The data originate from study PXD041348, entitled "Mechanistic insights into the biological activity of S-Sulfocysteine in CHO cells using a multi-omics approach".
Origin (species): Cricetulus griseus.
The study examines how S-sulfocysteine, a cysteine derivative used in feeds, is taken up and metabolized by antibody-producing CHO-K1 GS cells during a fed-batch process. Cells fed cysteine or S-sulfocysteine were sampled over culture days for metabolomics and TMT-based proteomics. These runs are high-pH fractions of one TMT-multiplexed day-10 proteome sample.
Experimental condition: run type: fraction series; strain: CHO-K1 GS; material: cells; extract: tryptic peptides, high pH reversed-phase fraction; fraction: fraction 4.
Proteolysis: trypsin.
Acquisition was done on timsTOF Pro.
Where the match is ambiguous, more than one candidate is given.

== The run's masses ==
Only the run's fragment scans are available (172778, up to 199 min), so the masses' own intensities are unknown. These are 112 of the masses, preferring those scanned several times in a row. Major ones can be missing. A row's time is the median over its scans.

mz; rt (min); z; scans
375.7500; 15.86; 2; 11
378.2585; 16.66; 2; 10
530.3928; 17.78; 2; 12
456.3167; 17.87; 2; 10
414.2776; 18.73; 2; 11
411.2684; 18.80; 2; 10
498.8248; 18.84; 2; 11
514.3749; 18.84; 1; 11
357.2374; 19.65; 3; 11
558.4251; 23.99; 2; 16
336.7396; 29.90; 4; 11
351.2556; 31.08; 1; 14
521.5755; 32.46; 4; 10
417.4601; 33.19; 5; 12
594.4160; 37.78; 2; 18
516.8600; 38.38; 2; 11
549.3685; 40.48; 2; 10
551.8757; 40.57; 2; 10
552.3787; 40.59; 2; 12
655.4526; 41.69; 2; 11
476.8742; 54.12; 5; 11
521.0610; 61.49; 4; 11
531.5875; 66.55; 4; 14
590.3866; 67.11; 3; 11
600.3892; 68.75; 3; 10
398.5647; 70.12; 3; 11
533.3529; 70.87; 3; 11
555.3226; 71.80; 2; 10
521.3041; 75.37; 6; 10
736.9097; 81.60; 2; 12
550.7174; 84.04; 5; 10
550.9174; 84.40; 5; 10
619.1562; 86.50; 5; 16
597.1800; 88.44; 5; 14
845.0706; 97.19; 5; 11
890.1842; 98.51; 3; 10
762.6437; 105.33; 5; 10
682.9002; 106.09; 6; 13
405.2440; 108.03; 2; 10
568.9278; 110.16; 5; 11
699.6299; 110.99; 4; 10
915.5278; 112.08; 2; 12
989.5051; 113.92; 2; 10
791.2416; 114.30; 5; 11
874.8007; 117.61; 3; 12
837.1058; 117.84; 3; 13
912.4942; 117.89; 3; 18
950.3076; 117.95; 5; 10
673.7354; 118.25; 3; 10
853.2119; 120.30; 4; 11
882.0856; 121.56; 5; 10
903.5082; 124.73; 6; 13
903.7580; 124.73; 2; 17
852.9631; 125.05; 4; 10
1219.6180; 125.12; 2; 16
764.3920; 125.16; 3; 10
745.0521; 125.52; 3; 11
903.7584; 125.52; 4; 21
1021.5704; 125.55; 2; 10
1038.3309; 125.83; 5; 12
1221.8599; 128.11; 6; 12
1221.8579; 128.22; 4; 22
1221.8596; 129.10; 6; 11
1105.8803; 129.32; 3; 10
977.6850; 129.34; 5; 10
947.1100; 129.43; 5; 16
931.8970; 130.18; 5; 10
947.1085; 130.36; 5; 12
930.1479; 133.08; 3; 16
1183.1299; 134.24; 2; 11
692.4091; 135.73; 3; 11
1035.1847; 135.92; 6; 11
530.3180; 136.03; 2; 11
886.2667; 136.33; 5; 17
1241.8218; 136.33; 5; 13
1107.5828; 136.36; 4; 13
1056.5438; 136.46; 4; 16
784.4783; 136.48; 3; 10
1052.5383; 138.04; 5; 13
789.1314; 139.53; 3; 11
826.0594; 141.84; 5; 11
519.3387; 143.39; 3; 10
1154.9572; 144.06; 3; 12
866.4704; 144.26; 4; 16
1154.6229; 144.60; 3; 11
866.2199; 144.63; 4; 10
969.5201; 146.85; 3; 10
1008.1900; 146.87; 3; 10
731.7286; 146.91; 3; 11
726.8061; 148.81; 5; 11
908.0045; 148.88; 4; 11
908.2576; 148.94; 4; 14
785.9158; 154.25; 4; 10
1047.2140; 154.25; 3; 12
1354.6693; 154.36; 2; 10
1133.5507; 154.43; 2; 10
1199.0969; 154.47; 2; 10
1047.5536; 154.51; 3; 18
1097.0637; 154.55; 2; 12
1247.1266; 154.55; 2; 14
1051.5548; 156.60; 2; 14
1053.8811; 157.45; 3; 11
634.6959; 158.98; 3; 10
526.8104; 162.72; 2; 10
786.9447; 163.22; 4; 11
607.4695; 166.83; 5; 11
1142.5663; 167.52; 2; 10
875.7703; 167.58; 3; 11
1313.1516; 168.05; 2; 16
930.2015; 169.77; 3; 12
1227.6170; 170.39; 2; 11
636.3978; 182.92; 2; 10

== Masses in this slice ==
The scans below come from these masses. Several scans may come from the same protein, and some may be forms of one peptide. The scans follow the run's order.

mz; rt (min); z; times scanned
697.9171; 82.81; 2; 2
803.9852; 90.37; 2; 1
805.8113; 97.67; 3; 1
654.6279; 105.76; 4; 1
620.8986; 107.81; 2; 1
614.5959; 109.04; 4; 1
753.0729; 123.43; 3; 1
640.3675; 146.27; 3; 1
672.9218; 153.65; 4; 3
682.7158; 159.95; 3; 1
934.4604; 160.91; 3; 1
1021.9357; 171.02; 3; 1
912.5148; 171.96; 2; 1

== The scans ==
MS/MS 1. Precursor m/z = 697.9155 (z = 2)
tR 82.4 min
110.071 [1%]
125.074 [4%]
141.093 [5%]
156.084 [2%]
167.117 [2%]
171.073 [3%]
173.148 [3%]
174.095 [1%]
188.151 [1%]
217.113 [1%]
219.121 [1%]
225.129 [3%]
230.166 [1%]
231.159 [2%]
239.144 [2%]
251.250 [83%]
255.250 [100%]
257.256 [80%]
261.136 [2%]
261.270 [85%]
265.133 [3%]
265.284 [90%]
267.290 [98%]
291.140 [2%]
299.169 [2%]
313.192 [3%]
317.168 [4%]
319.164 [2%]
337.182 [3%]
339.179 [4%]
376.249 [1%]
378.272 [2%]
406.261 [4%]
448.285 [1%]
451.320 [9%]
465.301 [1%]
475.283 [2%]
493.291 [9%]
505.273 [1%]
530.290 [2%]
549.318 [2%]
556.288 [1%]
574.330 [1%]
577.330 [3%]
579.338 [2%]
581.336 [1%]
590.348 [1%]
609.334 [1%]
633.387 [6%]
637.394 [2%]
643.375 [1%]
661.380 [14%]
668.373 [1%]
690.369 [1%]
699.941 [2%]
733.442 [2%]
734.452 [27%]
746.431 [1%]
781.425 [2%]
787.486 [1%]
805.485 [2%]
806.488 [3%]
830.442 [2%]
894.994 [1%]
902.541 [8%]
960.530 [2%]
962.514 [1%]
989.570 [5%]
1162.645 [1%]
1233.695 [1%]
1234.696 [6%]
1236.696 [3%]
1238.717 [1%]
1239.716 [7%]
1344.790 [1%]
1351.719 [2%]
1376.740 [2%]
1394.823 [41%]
Fragment matches:
m/z 378.272: a1
m/z 406.261: b1
m/z 451.320: y1
m/z 465.301: a2
m/z 475.283: b2-H2O
m/z 493.291: b2
m/z 590.348: b3
m/z 633.387: a4
m/z 637.394: y2
m/z 643.375: b4-H2O
m/z 661.380: b4
m/z 734.452: y3
m/z 805.485: y4
m/z 902.541: y5
m/z 989.570: y6
m/z 1394.823: p
Possible peptides:
* (+304.21)-TSPAPWK(+304.21): 90%

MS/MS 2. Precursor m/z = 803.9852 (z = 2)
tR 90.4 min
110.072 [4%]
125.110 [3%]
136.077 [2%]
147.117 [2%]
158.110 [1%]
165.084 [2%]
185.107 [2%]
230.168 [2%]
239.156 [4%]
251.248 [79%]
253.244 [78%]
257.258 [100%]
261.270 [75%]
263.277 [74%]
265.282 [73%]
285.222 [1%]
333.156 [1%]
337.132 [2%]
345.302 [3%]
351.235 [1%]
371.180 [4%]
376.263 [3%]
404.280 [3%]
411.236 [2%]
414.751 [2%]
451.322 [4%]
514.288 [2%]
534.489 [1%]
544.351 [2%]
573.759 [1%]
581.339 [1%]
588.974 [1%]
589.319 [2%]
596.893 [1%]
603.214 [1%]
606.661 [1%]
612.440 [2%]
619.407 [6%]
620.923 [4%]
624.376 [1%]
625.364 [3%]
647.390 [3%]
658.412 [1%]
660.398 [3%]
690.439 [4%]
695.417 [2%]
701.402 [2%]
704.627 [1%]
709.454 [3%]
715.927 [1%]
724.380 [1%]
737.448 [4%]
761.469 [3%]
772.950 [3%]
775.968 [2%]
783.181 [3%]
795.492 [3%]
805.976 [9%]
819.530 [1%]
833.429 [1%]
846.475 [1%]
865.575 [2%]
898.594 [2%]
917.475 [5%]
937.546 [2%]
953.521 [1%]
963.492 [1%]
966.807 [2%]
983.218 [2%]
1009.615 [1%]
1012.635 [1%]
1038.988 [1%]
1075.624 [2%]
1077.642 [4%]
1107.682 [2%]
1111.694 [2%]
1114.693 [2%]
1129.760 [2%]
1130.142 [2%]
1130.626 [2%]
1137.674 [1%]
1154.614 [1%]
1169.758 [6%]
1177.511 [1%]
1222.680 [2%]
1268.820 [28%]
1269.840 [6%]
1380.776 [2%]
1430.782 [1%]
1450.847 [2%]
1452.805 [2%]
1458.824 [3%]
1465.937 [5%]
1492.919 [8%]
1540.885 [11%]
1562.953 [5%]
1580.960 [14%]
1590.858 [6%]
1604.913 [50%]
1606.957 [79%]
Fragment matches:
m/z 404.280: b1
m/z 451.322: y1
m/z 619.407: y3
m/z 660.398: b4
m/z 690.439: y4
m/z 761.469: y5
m/z 846.475: b5
m/z 1075.624: y8
m/z 1606.957: p
Possible peptides:
* (+304.21)-VQGAWAAPAK(+304.21): 90%

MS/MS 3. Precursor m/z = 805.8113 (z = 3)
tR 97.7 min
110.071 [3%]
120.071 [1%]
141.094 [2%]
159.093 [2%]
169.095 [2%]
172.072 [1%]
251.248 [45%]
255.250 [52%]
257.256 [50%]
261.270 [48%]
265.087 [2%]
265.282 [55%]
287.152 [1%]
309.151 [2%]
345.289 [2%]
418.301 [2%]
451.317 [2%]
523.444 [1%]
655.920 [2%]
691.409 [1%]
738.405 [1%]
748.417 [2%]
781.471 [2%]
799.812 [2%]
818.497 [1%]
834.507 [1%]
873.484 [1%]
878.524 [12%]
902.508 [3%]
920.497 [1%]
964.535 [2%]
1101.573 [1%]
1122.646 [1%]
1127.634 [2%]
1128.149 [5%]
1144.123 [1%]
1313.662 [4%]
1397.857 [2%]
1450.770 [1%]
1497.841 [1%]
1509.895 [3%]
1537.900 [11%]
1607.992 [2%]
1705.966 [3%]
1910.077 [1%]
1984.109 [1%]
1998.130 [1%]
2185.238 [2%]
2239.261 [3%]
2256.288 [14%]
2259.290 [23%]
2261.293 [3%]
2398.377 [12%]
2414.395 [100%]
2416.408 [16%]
Fragment matches:
m/z 159.093: Imm-W
m/z 418.301: b1
m/z 451.317: y1
m/z 655.920: y7++
m/z 748.417: b4
m/z 781.471: y5
m/z 799.812: p-H2O+++
m/z 834.507: y11++
m/z 873.484: b12-NH3++
m/z 878.524: y6
m/z 1397.857: y8
m/z 1509.895: a9
m/z 1537.900: b9
m/z 1705.966: b11
m/z 1998.130: y14
Possible peptides:
* (+304.21)-LSGWGNVSK(+304.21)PAGTTK(+304.21): 90%

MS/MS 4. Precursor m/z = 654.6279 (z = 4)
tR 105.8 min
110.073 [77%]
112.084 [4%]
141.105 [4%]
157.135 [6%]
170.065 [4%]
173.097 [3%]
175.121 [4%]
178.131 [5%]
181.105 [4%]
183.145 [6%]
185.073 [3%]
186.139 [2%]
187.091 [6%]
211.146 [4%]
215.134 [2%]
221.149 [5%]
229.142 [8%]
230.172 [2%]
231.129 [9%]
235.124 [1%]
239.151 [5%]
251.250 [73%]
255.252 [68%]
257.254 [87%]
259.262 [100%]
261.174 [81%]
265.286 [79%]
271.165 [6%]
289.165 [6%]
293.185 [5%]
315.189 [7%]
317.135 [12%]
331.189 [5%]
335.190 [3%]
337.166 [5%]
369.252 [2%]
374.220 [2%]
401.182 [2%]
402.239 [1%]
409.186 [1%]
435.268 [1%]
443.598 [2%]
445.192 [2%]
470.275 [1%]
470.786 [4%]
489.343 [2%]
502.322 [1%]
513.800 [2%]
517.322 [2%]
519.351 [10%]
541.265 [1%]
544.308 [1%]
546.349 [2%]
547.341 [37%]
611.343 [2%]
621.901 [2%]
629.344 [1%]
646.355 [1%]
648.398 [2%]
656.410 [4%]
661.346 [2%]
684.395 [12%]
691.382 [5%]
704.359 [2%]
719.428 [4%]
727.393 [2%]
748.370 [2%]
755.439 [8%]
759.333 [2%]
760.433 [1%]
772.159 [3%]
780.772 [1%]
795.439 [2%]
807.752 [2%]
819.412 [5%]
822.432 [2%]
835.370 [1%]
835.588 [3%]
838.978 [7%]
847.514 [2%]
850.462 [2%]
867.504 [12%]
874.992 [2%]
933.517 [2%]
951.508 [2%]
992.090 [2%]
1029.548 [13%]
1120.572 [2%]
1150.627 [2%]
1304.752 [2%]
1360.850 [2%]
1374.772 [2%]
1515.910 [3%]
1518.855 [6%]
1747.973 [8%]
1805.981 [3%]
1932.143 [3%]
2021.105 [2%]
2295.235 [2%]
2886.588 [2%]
Fragment matches:
m/z 110.073: Imm-H
m/z 175.121: y1
m/z 374.220: y3
m/z 470.275: b6++
m/z 513.800: b7++
m/z 519.351: a2
m/z 547.341: b2
m/z 648.398: int. SAGK(+304.21)
m/z 656.410: a3
m/z 661.346: y5
m/z 684.395: b3
m/z 748.370: y6
m/z 755.439: b4
m/z 819.412: y7
m/z 838.978: y13++
m/z 1029.548: y9
m/z 1518.855: y11
m/z 1747.973: y14
Possible peptides:
* (+304.21)-EIHALASAGK(+304.21)PLASWTAQR: 99%

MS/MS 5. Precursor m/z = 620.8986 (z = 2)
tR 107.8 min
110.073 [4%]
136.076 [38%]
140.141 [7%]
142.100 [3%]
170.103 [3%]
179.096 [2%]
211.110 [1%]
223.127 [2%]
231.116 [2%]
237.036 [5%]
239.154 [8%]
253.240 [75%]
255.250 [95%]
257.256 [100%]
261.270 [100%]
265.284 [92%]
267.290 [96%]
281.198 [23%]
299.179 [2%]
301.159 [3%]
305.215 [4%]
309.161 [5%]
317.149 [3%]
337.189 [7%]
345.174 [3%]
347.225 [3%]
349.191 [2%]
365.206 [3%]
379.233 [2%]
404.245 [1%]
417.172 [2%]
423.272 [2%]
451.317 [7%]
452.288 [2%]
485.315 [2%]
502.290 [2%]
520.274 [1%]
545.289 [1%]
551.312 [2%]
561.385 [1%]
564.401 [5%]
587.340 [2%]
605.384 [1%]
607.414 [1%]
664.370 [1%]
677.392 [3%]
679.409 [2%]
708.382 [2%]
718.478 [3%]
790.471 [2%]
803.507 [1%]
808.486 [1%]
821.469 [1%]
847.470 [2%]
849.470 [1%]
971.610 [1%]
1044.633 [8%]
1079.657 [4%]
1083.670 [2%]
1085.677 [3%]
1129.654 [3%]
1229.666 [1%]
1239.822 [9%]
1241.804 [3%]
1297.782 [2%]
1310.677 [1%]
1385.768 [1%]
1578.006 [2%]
Fragment matches: nothing assigned
Possible peptides: no confident match

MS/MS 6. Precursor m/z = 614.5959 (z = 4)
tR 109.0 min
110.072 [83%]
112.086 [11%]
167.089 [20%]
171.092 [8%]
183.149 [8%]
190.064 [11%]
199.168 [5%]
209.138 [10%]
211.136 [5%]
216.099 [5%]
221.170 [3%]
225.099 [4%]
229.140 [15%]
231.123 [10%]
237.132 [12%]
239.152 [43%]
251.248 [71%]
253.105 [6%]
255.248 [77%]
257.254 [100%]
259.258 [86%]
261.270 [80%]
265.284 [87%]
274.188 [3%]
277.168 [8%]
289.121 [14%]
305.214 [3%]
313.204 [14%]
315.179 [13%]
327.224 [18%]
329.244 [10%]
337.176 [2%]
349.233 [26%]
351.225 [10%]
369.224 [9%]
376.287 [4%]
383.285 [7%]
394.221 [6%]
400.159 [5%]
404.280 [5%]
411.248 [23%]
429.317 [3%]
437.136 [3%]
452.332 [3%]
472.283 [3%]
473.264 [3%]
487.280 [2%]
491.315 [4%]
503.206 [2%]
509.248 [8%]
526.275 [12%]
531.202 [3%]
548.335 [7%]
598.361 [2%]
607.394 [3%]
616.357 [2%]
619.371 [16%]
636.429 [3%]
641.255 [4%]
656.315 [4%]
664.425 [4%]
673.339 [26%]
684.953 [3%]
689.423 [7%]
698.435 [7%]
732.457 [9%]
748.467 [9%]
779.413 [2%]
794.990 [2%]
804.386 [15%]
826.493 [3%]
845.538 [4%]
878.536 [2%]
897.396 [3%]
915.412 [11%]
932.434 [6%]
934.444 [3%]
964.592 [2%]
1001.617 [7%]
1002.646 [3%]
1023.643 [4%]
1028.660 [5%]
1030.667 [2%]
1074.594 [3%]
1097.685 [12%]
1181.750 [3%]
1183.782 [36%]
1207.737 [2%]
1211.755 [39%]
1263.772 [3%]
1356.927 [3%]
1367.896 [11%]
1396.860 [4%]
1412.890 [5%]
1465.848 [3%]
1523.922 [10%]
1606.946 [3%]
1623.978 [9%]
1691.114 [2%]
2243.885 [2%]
Fragment matches:
m/z 110.072: Imm-H
m/z 112.086: Imm-R-NH3
m/z 216.099: int. SGA
m/z 274.188: y2
m/z 305.214: cleaved tag
m/z 337.176: y5++
m/z 376.287: a1
m/z 394.221: y3-NH3
m/z 400.159: int. FDH
m/z 404.280: b1
m/z 411.248: y3
m/z 491.315: b2
m/z 509.248: y4-NH3
m/z 526.275: y4
m/z 531.202: int. MFDH
m/z 548.335: b3
m/z 619.371: b4
m/z 656.315: y5-NH3
m/z 673.339: y5
m/z 689.423: b11-H2O++
m/z 698.435: b11++
m/z 732.457: b5
m/z 804.386: y6
m/z 826.493: b13++
m/z 845.538: b6
m/z 915.412: y7-NH3
m/z 932.434: y7
m/z 1523.922: b12
Possible peptides:
* (+304.21)-VSGALIRPLPSQQMFDHVR: 99%

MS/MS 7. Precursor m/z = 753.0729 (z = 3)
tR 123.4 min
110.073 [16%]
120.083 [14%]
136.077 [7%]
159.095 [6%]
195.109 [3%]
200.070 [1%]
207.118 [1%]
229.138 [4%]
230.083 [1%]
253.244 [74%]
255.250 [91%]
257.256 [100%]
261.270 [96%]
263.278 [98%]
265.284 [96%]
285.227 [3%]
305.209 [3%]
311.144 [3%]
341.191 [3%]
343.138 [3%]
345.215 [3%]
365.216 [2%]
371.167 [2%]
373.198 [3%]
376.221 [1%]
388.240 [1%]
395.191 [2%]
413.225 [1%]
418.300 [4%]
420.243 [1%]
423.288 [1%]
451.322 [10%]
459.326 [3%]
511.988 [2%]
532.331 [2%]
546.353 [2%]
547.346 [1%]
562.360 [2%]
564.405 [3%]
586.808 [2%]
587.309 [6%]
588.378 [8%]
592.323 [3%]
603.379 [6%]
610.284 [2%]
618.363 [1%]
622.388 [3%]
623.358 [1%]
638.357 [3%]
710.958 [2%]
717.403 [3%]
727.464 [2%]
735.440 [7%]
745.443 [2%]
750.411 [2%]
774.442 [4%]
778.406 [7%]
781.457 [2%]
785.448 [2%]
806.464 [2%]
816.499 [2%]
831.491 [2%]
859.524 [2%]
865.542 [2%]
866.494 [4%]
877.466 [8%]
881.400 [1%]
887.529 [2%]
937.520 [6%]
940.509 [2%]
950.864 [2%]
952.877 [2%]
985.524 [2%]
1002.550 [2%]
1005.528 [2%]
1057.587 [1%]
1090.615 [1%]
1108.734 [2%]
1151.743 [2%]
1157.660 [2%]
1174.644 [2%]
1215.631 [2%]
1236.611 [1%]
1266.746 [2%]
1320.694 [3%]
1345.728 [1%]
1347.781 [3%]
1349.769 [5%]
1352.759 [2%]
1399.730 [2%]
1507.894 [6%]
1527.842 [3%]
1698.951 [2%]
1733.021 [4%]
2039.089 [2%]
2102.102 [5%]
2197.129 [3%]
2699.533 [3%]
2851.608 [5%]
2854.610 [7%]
Fragment matches:
m/z 110.073: Imm-H
m/z 120.083: Imm-F
m/z 418.300: b1
m/z 451.322: y1
m/z 588.378: y2
m/z 603.379: b3
m/z 735.440: y3
m/z 774.442: b5
m/z 866.494: y4
m/z 887.529: b6
m/z 937.520: y5
m/z 985.524: b7-NH3
m/z 1002.550: b7
m/z 1320.694: b10
Possible peptides:
* (+304.21)-LGQNGLDNGFAMFHK(+304.21): 90%

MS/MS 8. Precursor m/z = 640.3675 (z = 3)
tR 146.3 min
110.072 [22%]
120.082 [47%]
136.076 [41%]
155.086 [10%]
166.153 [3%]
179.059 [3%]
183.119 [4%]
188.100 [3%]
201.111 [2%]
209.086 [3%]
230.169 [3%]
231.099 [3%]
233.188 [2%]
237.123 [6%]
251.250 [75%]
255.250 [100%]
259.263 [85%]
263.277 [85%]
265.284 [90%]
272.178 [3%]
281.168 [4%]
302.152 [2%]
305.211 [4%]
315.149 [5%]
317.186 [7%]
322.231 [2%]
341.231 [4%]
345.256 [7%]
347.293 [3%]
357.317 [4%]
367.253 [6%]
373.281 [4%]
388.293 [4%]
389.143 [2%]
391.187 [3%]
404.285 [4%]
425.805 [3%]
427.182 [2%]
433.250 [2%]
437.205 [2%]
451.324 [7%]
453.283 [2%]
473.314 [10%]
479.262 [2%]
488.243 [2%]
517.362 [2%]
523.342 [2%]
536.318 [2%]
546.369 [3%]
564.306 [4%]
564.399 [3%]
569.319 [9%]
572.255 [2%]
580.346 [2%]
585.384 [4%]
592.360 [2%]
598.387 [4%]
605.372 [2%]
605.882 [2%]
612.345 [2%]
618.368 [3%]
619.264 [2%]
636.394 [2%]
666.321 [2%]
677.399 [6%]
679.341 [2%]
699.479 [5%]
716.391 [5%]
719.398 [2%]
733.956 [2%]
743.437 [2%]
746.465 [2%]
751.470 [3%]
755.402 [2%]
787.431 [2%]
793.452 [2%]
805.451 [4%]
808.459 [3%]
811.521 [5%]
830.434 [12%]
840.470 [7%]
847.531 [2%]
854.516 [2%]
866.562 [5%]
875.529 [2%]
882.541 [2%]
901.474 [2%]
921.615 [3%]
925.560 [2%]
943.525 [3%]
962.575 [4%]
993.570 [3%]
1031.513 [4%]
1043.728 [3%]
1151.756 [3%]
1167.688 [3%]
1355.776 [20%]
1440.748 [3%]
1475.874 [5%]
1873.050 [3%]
Fragment matches:
m/z 120.082: Imm-F
m/z 136.076: Imm-Y
m/z 305.211: cleaved tag
m/z 404.285: b1
m/z 451.324: y1
m/z 536.318: a2
m/z 564.306: b2
m/z 564.399: y2
m/z 677.399: b3
m/z 840.470: b4
m/z 925.560: y5
m/z 1355.776: y9
Possible peptides:
* (+304.21)-VC(+57.02)LYPGFVDLK(+304.21): 90%

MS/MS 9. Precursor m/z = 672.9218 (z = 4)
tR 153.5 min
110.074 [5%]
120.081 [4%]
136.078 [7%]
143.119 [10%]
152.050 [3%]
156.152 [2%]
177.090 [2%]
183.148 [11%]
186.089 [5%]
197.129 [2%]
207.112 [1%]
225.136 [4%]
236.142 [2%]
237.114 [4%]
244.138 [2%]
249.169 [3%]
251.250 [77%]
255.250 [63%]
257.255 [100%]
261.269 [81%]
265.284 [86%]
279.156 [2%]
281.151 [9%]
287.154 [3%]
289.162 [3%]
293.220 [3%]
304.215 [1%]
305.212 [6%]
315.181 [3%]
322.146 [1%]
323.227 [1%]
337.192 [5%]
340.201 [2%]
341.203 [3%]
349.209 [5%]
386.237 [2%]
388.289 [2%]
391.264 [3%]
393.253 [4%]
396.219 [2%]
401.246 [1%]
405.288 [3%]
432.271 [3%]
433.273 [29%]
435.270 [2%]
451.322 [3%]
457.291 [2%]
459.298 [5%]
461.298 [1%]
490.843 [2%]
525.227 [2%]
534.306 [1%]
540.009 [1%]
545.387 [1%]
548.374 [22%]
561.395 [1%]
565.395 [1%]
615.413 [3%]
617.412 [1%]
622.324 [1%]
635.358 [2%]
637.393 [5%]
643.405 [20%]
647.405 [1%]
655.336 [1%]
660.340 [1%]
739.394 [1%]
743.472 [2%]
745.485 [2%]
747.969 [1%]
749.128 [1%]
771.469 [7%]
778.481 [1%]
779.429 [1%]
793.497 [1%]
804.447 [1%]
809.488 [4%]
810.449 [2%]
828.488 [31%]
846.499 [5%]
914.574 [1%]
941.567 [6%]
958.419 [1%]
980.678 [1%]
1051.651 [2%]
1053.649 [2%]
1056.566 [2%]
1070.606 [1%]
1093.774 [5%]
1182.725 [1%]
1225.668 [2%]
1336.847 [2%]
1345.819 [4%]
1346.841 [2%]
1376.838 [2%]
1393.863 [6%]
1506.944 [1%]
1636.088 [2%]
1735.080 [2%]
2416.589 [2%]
Fragment matches:
m/z 433.273: b1
m/z 451.322: y1
m/z 490.843: y3++
m/z 548.374: y2
m/z 615.413: a3
m/z 643.405: b3
m/z 743.472: a4
m/z 771.469: b4
m/z 809.488: y9-NH3++
m/z 828.488: b5
m/z 941.567: b6
m/z 980.678: y3
m/z 1093.774: y4
m/z 1182.725: b8
m/z 1336.847: y6
m/z 1376.838: y7-NH3
m/z 1393.863: y7
m/z 1506.944: y8
Possible peptides:
* (+304.21)-QPLQGILQLGQDLK(+304.21)PK(+304.21): 99%

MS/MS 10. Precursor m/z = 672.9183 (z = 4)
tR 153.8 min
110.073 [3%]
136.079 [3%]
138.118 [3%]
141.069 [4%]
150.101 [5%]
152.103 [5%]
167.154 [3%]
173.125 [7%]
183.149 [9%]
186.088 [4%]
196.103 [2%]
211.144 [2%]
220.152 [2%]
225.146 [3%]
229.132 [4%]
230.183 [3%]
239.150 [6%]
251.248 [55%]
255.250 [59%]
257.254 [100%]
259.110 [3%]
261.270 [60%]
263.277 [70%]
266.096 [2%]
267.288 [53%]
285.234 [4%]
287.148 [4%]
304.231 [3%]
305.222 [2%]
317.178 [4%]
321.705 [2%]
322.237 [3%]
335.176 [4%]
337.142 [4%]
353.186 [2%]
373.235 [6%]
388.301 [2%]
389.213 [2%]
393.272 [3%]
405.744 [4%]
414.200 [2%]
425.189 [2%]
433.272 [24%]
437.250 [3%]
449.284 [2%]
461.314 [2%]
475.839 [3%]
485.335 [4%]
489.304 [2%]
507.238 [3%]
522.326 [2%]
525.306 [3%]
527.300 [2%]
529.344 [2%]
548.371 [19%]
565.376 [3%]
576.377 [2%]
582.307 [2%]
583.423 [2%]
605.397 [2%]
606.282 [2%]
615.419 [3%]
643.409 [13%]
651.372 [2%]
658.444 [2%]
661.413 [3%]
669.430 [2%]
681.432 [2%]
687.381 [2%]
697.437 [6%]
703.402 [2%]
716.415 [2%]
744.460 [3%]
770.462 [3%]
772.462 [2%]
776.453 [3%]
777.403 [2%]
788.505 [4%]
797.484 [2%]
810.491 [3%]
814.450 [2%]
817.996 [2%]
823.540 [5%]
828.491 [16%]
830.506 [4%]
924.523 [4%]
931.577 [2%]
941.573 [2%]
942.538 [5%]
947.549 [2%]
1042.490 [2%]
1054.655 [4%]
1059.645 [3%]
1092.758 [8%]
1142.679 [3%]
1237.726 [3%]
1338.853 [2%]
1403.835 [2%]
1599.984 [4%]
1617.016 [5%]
The same precursor as scan 9 and at about the same time. Shared peaks include scan 9's b1, b3, b5, b6 and y2.
Fragment matches:
m/z 433.272: b1
m/z 548.371: y2
m/z 615.419: a3
m/z 643.409: b3
m/z 697.437: y7++
m/z 828.491: b5
m/z 941.573: b6
m/z 1054.655: b7
Possible peptides:
* (+304.21)-QPLQGILQLGQDLK(+304.21)PK(+304.21): 90%

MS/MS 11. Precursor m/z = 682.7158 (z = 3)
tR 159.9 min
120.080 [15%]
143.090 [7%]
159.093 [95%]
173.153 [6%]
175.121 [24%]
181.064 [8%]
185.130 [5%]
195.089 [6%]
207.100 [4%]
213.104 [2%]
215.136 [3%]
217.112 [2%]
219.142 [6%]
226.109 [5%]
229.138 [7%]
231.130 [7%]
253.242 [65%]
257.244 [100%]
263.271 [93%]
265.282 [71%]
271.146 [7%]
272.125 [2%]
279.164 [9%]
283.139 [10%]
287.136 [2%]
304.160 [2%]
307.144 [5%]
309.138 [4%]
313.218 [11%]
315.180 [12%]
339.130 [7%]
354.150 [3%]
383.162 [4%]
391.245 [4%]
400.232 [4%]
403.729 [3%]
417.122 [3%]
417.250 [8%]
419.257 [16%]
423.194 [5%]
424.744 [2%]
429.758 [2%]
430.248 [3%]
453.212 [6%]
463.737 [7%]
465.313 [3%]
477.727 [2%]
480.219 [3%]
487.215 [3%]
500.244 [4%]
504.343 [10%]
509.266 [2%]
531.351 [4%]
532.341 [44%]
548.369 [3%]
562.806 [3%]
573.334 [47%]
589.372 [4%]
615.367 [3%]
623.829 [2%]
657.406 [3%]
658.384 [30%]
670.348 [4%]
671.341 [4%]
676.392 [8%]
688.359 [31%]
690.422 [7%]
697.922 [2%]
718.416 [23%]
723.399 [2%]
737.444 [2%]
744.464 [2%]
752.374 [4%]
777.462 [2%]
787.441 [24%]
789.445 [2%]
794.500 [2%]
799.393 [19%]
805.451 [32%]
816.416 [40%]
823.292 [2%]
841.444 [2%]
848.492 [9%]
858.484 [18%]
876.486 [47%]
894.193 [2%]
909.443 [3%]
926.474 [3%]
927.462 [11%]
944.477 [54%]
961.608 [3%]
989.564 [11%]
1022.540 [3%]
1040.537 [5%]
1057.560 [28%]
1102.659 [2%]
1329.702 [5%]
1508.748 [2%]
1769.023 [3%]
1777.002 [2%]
Fragment matches:
m/z 159.093: Imm-W
m/z 175.121: y1
m/z 185.130: int. AI
m/z 272.125: int. DGV
m/z 287.136: y2-NH3
m/z 304.160: y2
m/z 417.250: y3
m/z 419.257: b1
m/z 463.737: y8-H2O++
m/z 504.343: a2
m/z 532.341: b2
m/z 573.334: y5
m/z 670.348: y6-H2O
m/z 671.341: y6-NH3
m/z 688.359: y6
m/z 690.422: a3
m/z 718.416: b3
m/z 787.441: b4-H2O
m/z 799.393: y7-NH3
m/z 805.451: b4
m/z 816.416: y7
m/z 848.492: a5
m/z 858.484: b5-H2O
m/z 876.486: b5
m/z 926.474: y8-H2O
m/z 927.462: y8-NH3
m/z 944.477: y8
m/z 989.564: b6
m/z 1040.537: y9-NH3
m/z 1057.560: y9
m/z 1102.659: b7
Possible peptides:
* (+304.21)-NLWSAILQQDGVLER: 99%

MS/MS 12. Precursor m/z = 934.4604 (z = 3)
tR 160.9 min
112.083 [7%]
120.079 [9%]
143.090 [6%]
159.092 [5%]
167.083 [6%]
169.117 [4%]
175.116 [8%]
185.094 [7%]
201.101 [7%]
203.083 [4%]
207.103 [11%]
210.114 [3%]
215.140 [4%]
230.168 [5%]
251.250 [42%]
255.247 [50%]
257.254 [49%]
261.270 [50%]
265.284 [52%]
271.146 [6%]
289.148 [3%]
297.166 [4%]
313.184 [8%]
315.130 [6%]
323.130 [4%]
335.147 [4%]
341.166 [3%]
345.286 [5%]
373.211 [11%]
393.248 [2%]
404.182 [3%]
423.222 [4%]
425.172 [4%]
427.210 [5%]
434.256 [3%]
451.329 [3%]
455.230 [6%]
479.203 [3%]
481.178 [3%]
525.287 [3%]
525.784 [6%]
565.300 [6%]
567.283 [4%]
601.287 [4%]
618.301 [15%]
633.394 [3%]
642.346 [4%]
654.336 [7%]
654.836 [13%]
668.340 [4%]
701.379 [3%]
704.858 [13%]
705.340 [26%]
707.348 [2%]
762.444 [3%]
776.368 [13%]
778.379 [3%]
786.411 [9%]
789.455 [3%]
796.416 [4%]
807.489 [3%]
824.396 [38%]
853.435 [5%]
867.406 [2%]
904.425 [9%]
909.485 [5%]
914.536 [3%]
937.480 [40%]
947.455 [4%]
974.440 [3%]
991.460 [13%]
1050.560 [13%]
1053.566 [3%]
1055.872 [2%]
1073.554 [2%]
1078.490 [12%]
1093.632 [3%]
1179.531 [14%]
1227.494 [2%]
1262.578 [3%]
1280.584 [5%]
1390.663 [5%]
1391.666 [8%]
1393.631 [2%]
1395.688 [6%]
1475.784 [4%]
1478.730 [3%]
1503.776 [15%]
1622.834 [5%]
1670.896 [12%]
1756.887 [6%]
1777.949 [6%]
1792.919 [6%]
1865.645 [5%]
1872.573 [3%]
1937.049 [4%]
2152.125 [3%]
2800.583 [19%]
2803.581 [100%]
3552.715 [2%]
Fragment matches:
m/z 175.116: y1
m/z 335.147: y2
m/z 434.256: b1
m/z 565.300: b2
m/z 618.301: y5
m/z 668.340: a3
m/z 705.340: y6
m/z 776.368: y7
m/z 824.396: b4
m/z 867.406: y16-H2O++
m/z 904.425: y8
m/z 909.485: a5
m/z 937.480: b5
m/z 974.440: y9-NH3
m/z 991.460: y9
m/z 1050.560: b6
m/z 1078.490: y10
m/z 1179.531: y11
m/z 1262.578: y12-H2O
m/z 1280.584: y12
m/z 1391.666: b9-NH3
m/z 1503.776: b10-H2O
m/z 1622.834: b11
m/z 1792.919: b13-H2O
Possible peptides:
* (+304.21)-EMMQILQETLTTSSQASPSVC(+57.02)R: 99%

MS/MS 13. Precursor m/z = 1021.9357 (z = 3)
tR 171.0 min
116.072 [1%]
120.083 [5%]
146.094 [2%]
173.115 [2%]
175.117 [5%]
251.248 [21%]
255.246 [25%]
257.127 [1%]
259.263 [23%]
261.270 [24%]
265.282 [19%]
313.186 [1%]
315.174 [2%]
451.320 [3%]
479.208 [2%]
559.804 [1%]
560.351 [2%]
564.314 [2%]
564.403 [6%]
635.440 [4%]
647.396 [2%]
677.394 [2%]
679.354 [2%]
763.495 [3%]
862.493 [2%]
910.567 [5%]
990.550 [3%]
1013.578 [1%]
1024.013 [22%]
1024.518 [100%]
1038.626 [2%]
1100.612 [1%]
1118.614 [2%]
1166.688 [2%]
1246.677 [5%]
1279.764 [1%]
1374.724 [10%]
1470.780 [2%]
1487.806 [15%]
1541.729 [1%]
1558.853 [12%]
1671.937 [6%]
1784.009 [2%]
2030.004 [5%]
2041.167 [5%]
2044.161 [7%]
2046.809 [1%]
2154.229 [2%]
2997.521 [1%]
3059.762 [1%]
Fragment matches:
m/z 120.083: Imm-F
m/z 313.186: int. QLA
m/z 451.320: y1
m/z 564.403: y2
m/z 635.440: y3
m/z 647.396: b4
m/z 763.495: y4
m/z 862.493: b6
m/z 910.567: y5
m/z 990.550: b7
m/z 1038.626: y6
m/z 1100.612: b8-H2O
m/z 1118.614: b8
m/z 1166.688: y7
m/z 1246.677: b9
m/z 1279.764: y8
m/z 1374.724: b10
m/z 1470.780: b11-NH3
m/z 1487.806: b11
m/z 1558.853: b12
m/z 1671.937: b13
m/z 2154.229: b17
Possible peptides:
* (+304.21)-AALSSQQQQQLALLLQQFQALK(+304.21): 99%

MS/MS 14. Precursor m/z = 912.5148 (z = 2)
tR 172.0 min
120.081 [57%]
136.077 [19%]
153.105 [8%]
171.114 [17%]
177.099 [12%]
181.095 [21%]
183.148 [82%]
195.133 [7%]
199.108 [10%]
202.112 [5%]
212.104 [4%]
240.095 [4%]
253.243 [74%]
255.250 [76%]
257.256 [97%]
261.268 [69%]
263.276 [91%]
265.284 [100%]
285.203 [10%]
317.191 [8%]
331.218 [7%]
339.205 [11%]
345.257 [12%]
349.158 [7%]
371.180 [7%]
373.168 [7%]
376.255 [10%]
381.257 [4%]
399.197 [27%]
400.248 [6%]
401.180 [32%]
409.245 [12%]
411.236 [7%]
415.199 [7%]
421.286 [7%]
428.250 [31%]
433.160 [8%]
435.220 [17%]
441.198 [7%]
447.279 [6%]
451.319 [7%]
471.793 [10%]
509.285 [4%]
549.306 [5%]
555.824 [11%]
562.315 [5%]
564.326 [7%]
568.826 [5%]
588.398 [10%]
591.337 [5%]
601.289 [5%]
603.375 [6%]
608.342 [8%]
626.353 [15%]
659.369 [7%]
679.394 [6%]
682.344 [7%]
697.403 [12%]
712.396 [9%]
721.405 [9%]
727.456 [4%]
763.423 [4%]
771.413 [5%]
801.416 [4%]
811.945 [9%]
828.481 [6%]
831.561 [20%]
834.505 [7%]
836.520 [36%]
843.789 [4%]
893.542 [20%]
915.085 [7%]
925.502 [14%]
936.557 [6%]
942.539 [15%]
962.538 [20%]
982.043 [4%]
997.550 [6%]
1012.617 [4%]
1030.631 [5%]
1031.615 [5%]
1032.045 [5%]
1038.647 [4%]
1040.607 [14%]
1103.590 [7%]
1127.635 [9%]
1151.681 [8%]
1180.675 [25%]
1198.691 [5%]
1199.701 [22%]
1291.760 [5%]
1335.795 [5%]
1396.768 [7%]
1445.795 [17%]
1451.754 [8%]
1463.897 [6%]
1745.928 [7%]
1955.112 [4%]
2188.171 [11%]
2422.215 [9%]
Fragment matches:
m/z 120.081: Imm-F
m/z 376.255: b1
m/z 428.250: y4
m/z 608.342: y6-H2O
m/z 626.353: y6
m/z 836.520: b5
m/z 893.542: b6
m/z 1012.617: a7
m/z 1040.607: b7
m/z 1127.635: b8
m/z 1180.675: b9-H2O
m/z 1198.691: b9
m/z 1396.768: b11
Possible peptides:
* (+304.21)-ALSFLGFSAPTPIQA: 80%

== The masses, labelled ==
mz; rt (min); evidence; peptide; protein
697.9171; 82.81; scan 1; (+304.21)-TSPAPWK(+304.21); Serine/arginine repetitive matrix protein 2 (G3IFB0)
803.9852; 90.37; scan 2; (+304.21)-VQGAWAAPAK(+304.21); Alpha-ketoglutarate-dependent dioxygenase alkB homolog 3 (G3HWX9)
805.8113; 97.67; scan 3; (+304.21)-LSGWGNVSK(+304.21)PAGTTK(+304.21); Gigyf2
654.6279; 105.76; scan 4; (+304.21)-EIHALASAGK(+304.21)PLASWTAQR; Acox3
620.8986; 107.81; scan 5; unassigned; -
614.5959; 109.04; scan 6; (+304.21)-VSGALIRPLPSQQMFDHVR; Tmx3
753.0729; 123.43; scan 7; (+304.21)-LGQNGLDNGFAMFHK(+304.21); Acox3
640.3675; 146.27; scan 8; (+304.21)-VC(+57.02)LYPGFVDLK(+304.21); Alpha-ketoglutarate-dependent dioxygenase alkB homolog 3 (G3HWX9)
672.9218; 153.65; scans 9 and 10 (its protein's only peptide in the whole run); (+304.21)-QPLQGILQLGQDLK(+304.21)PK(+304.21); Huntingtin-interacting protein 1-related protein (A0A061I4Z0) (rests on one peptide)
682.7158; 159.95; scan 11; (+304.21)-NLWSAILQQDGVLER; Acox3
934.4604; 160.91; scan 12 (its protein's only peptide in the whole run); (+304.21)-EMMQILQETLTTSSQASPSVC(+57.02)R; Ppp2r3a (rests on one peptide)
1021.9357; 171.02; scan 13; (+304.21)-AALSSQQQQQLALLLQQFQALK(+304.21); Gigyf2
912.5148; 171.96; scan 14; (+304.21)-ALSFLGFSAPTPIQA (uncertain); Ddx24, if the peptide is right

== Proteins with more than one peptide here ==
- Scans 2 and 8: 2 peptides of Alpha-ketoglutarate-dependent dioxygenase alkB homolog 3 (I79_015494, G3HWX9). These scans cover residues 10-19 and 97-107 of its 709 residues.
- Scans 3 and 13: 2 peptides of GRB10-interacting GYF protein 2 isoform X1 (Gigyf2, G3I9L4). These scans cover residues 647-668 and 986-1000 of its 1298 residues.
- Scans 4, 7 and 11: 3 peptides of Peroxisomal acyl-coenzyme A oxidase 3 (Acox3, A0A9J7EZI5). These scans cover residues 353-367, 501-519 and 767-781 of its 802 residues.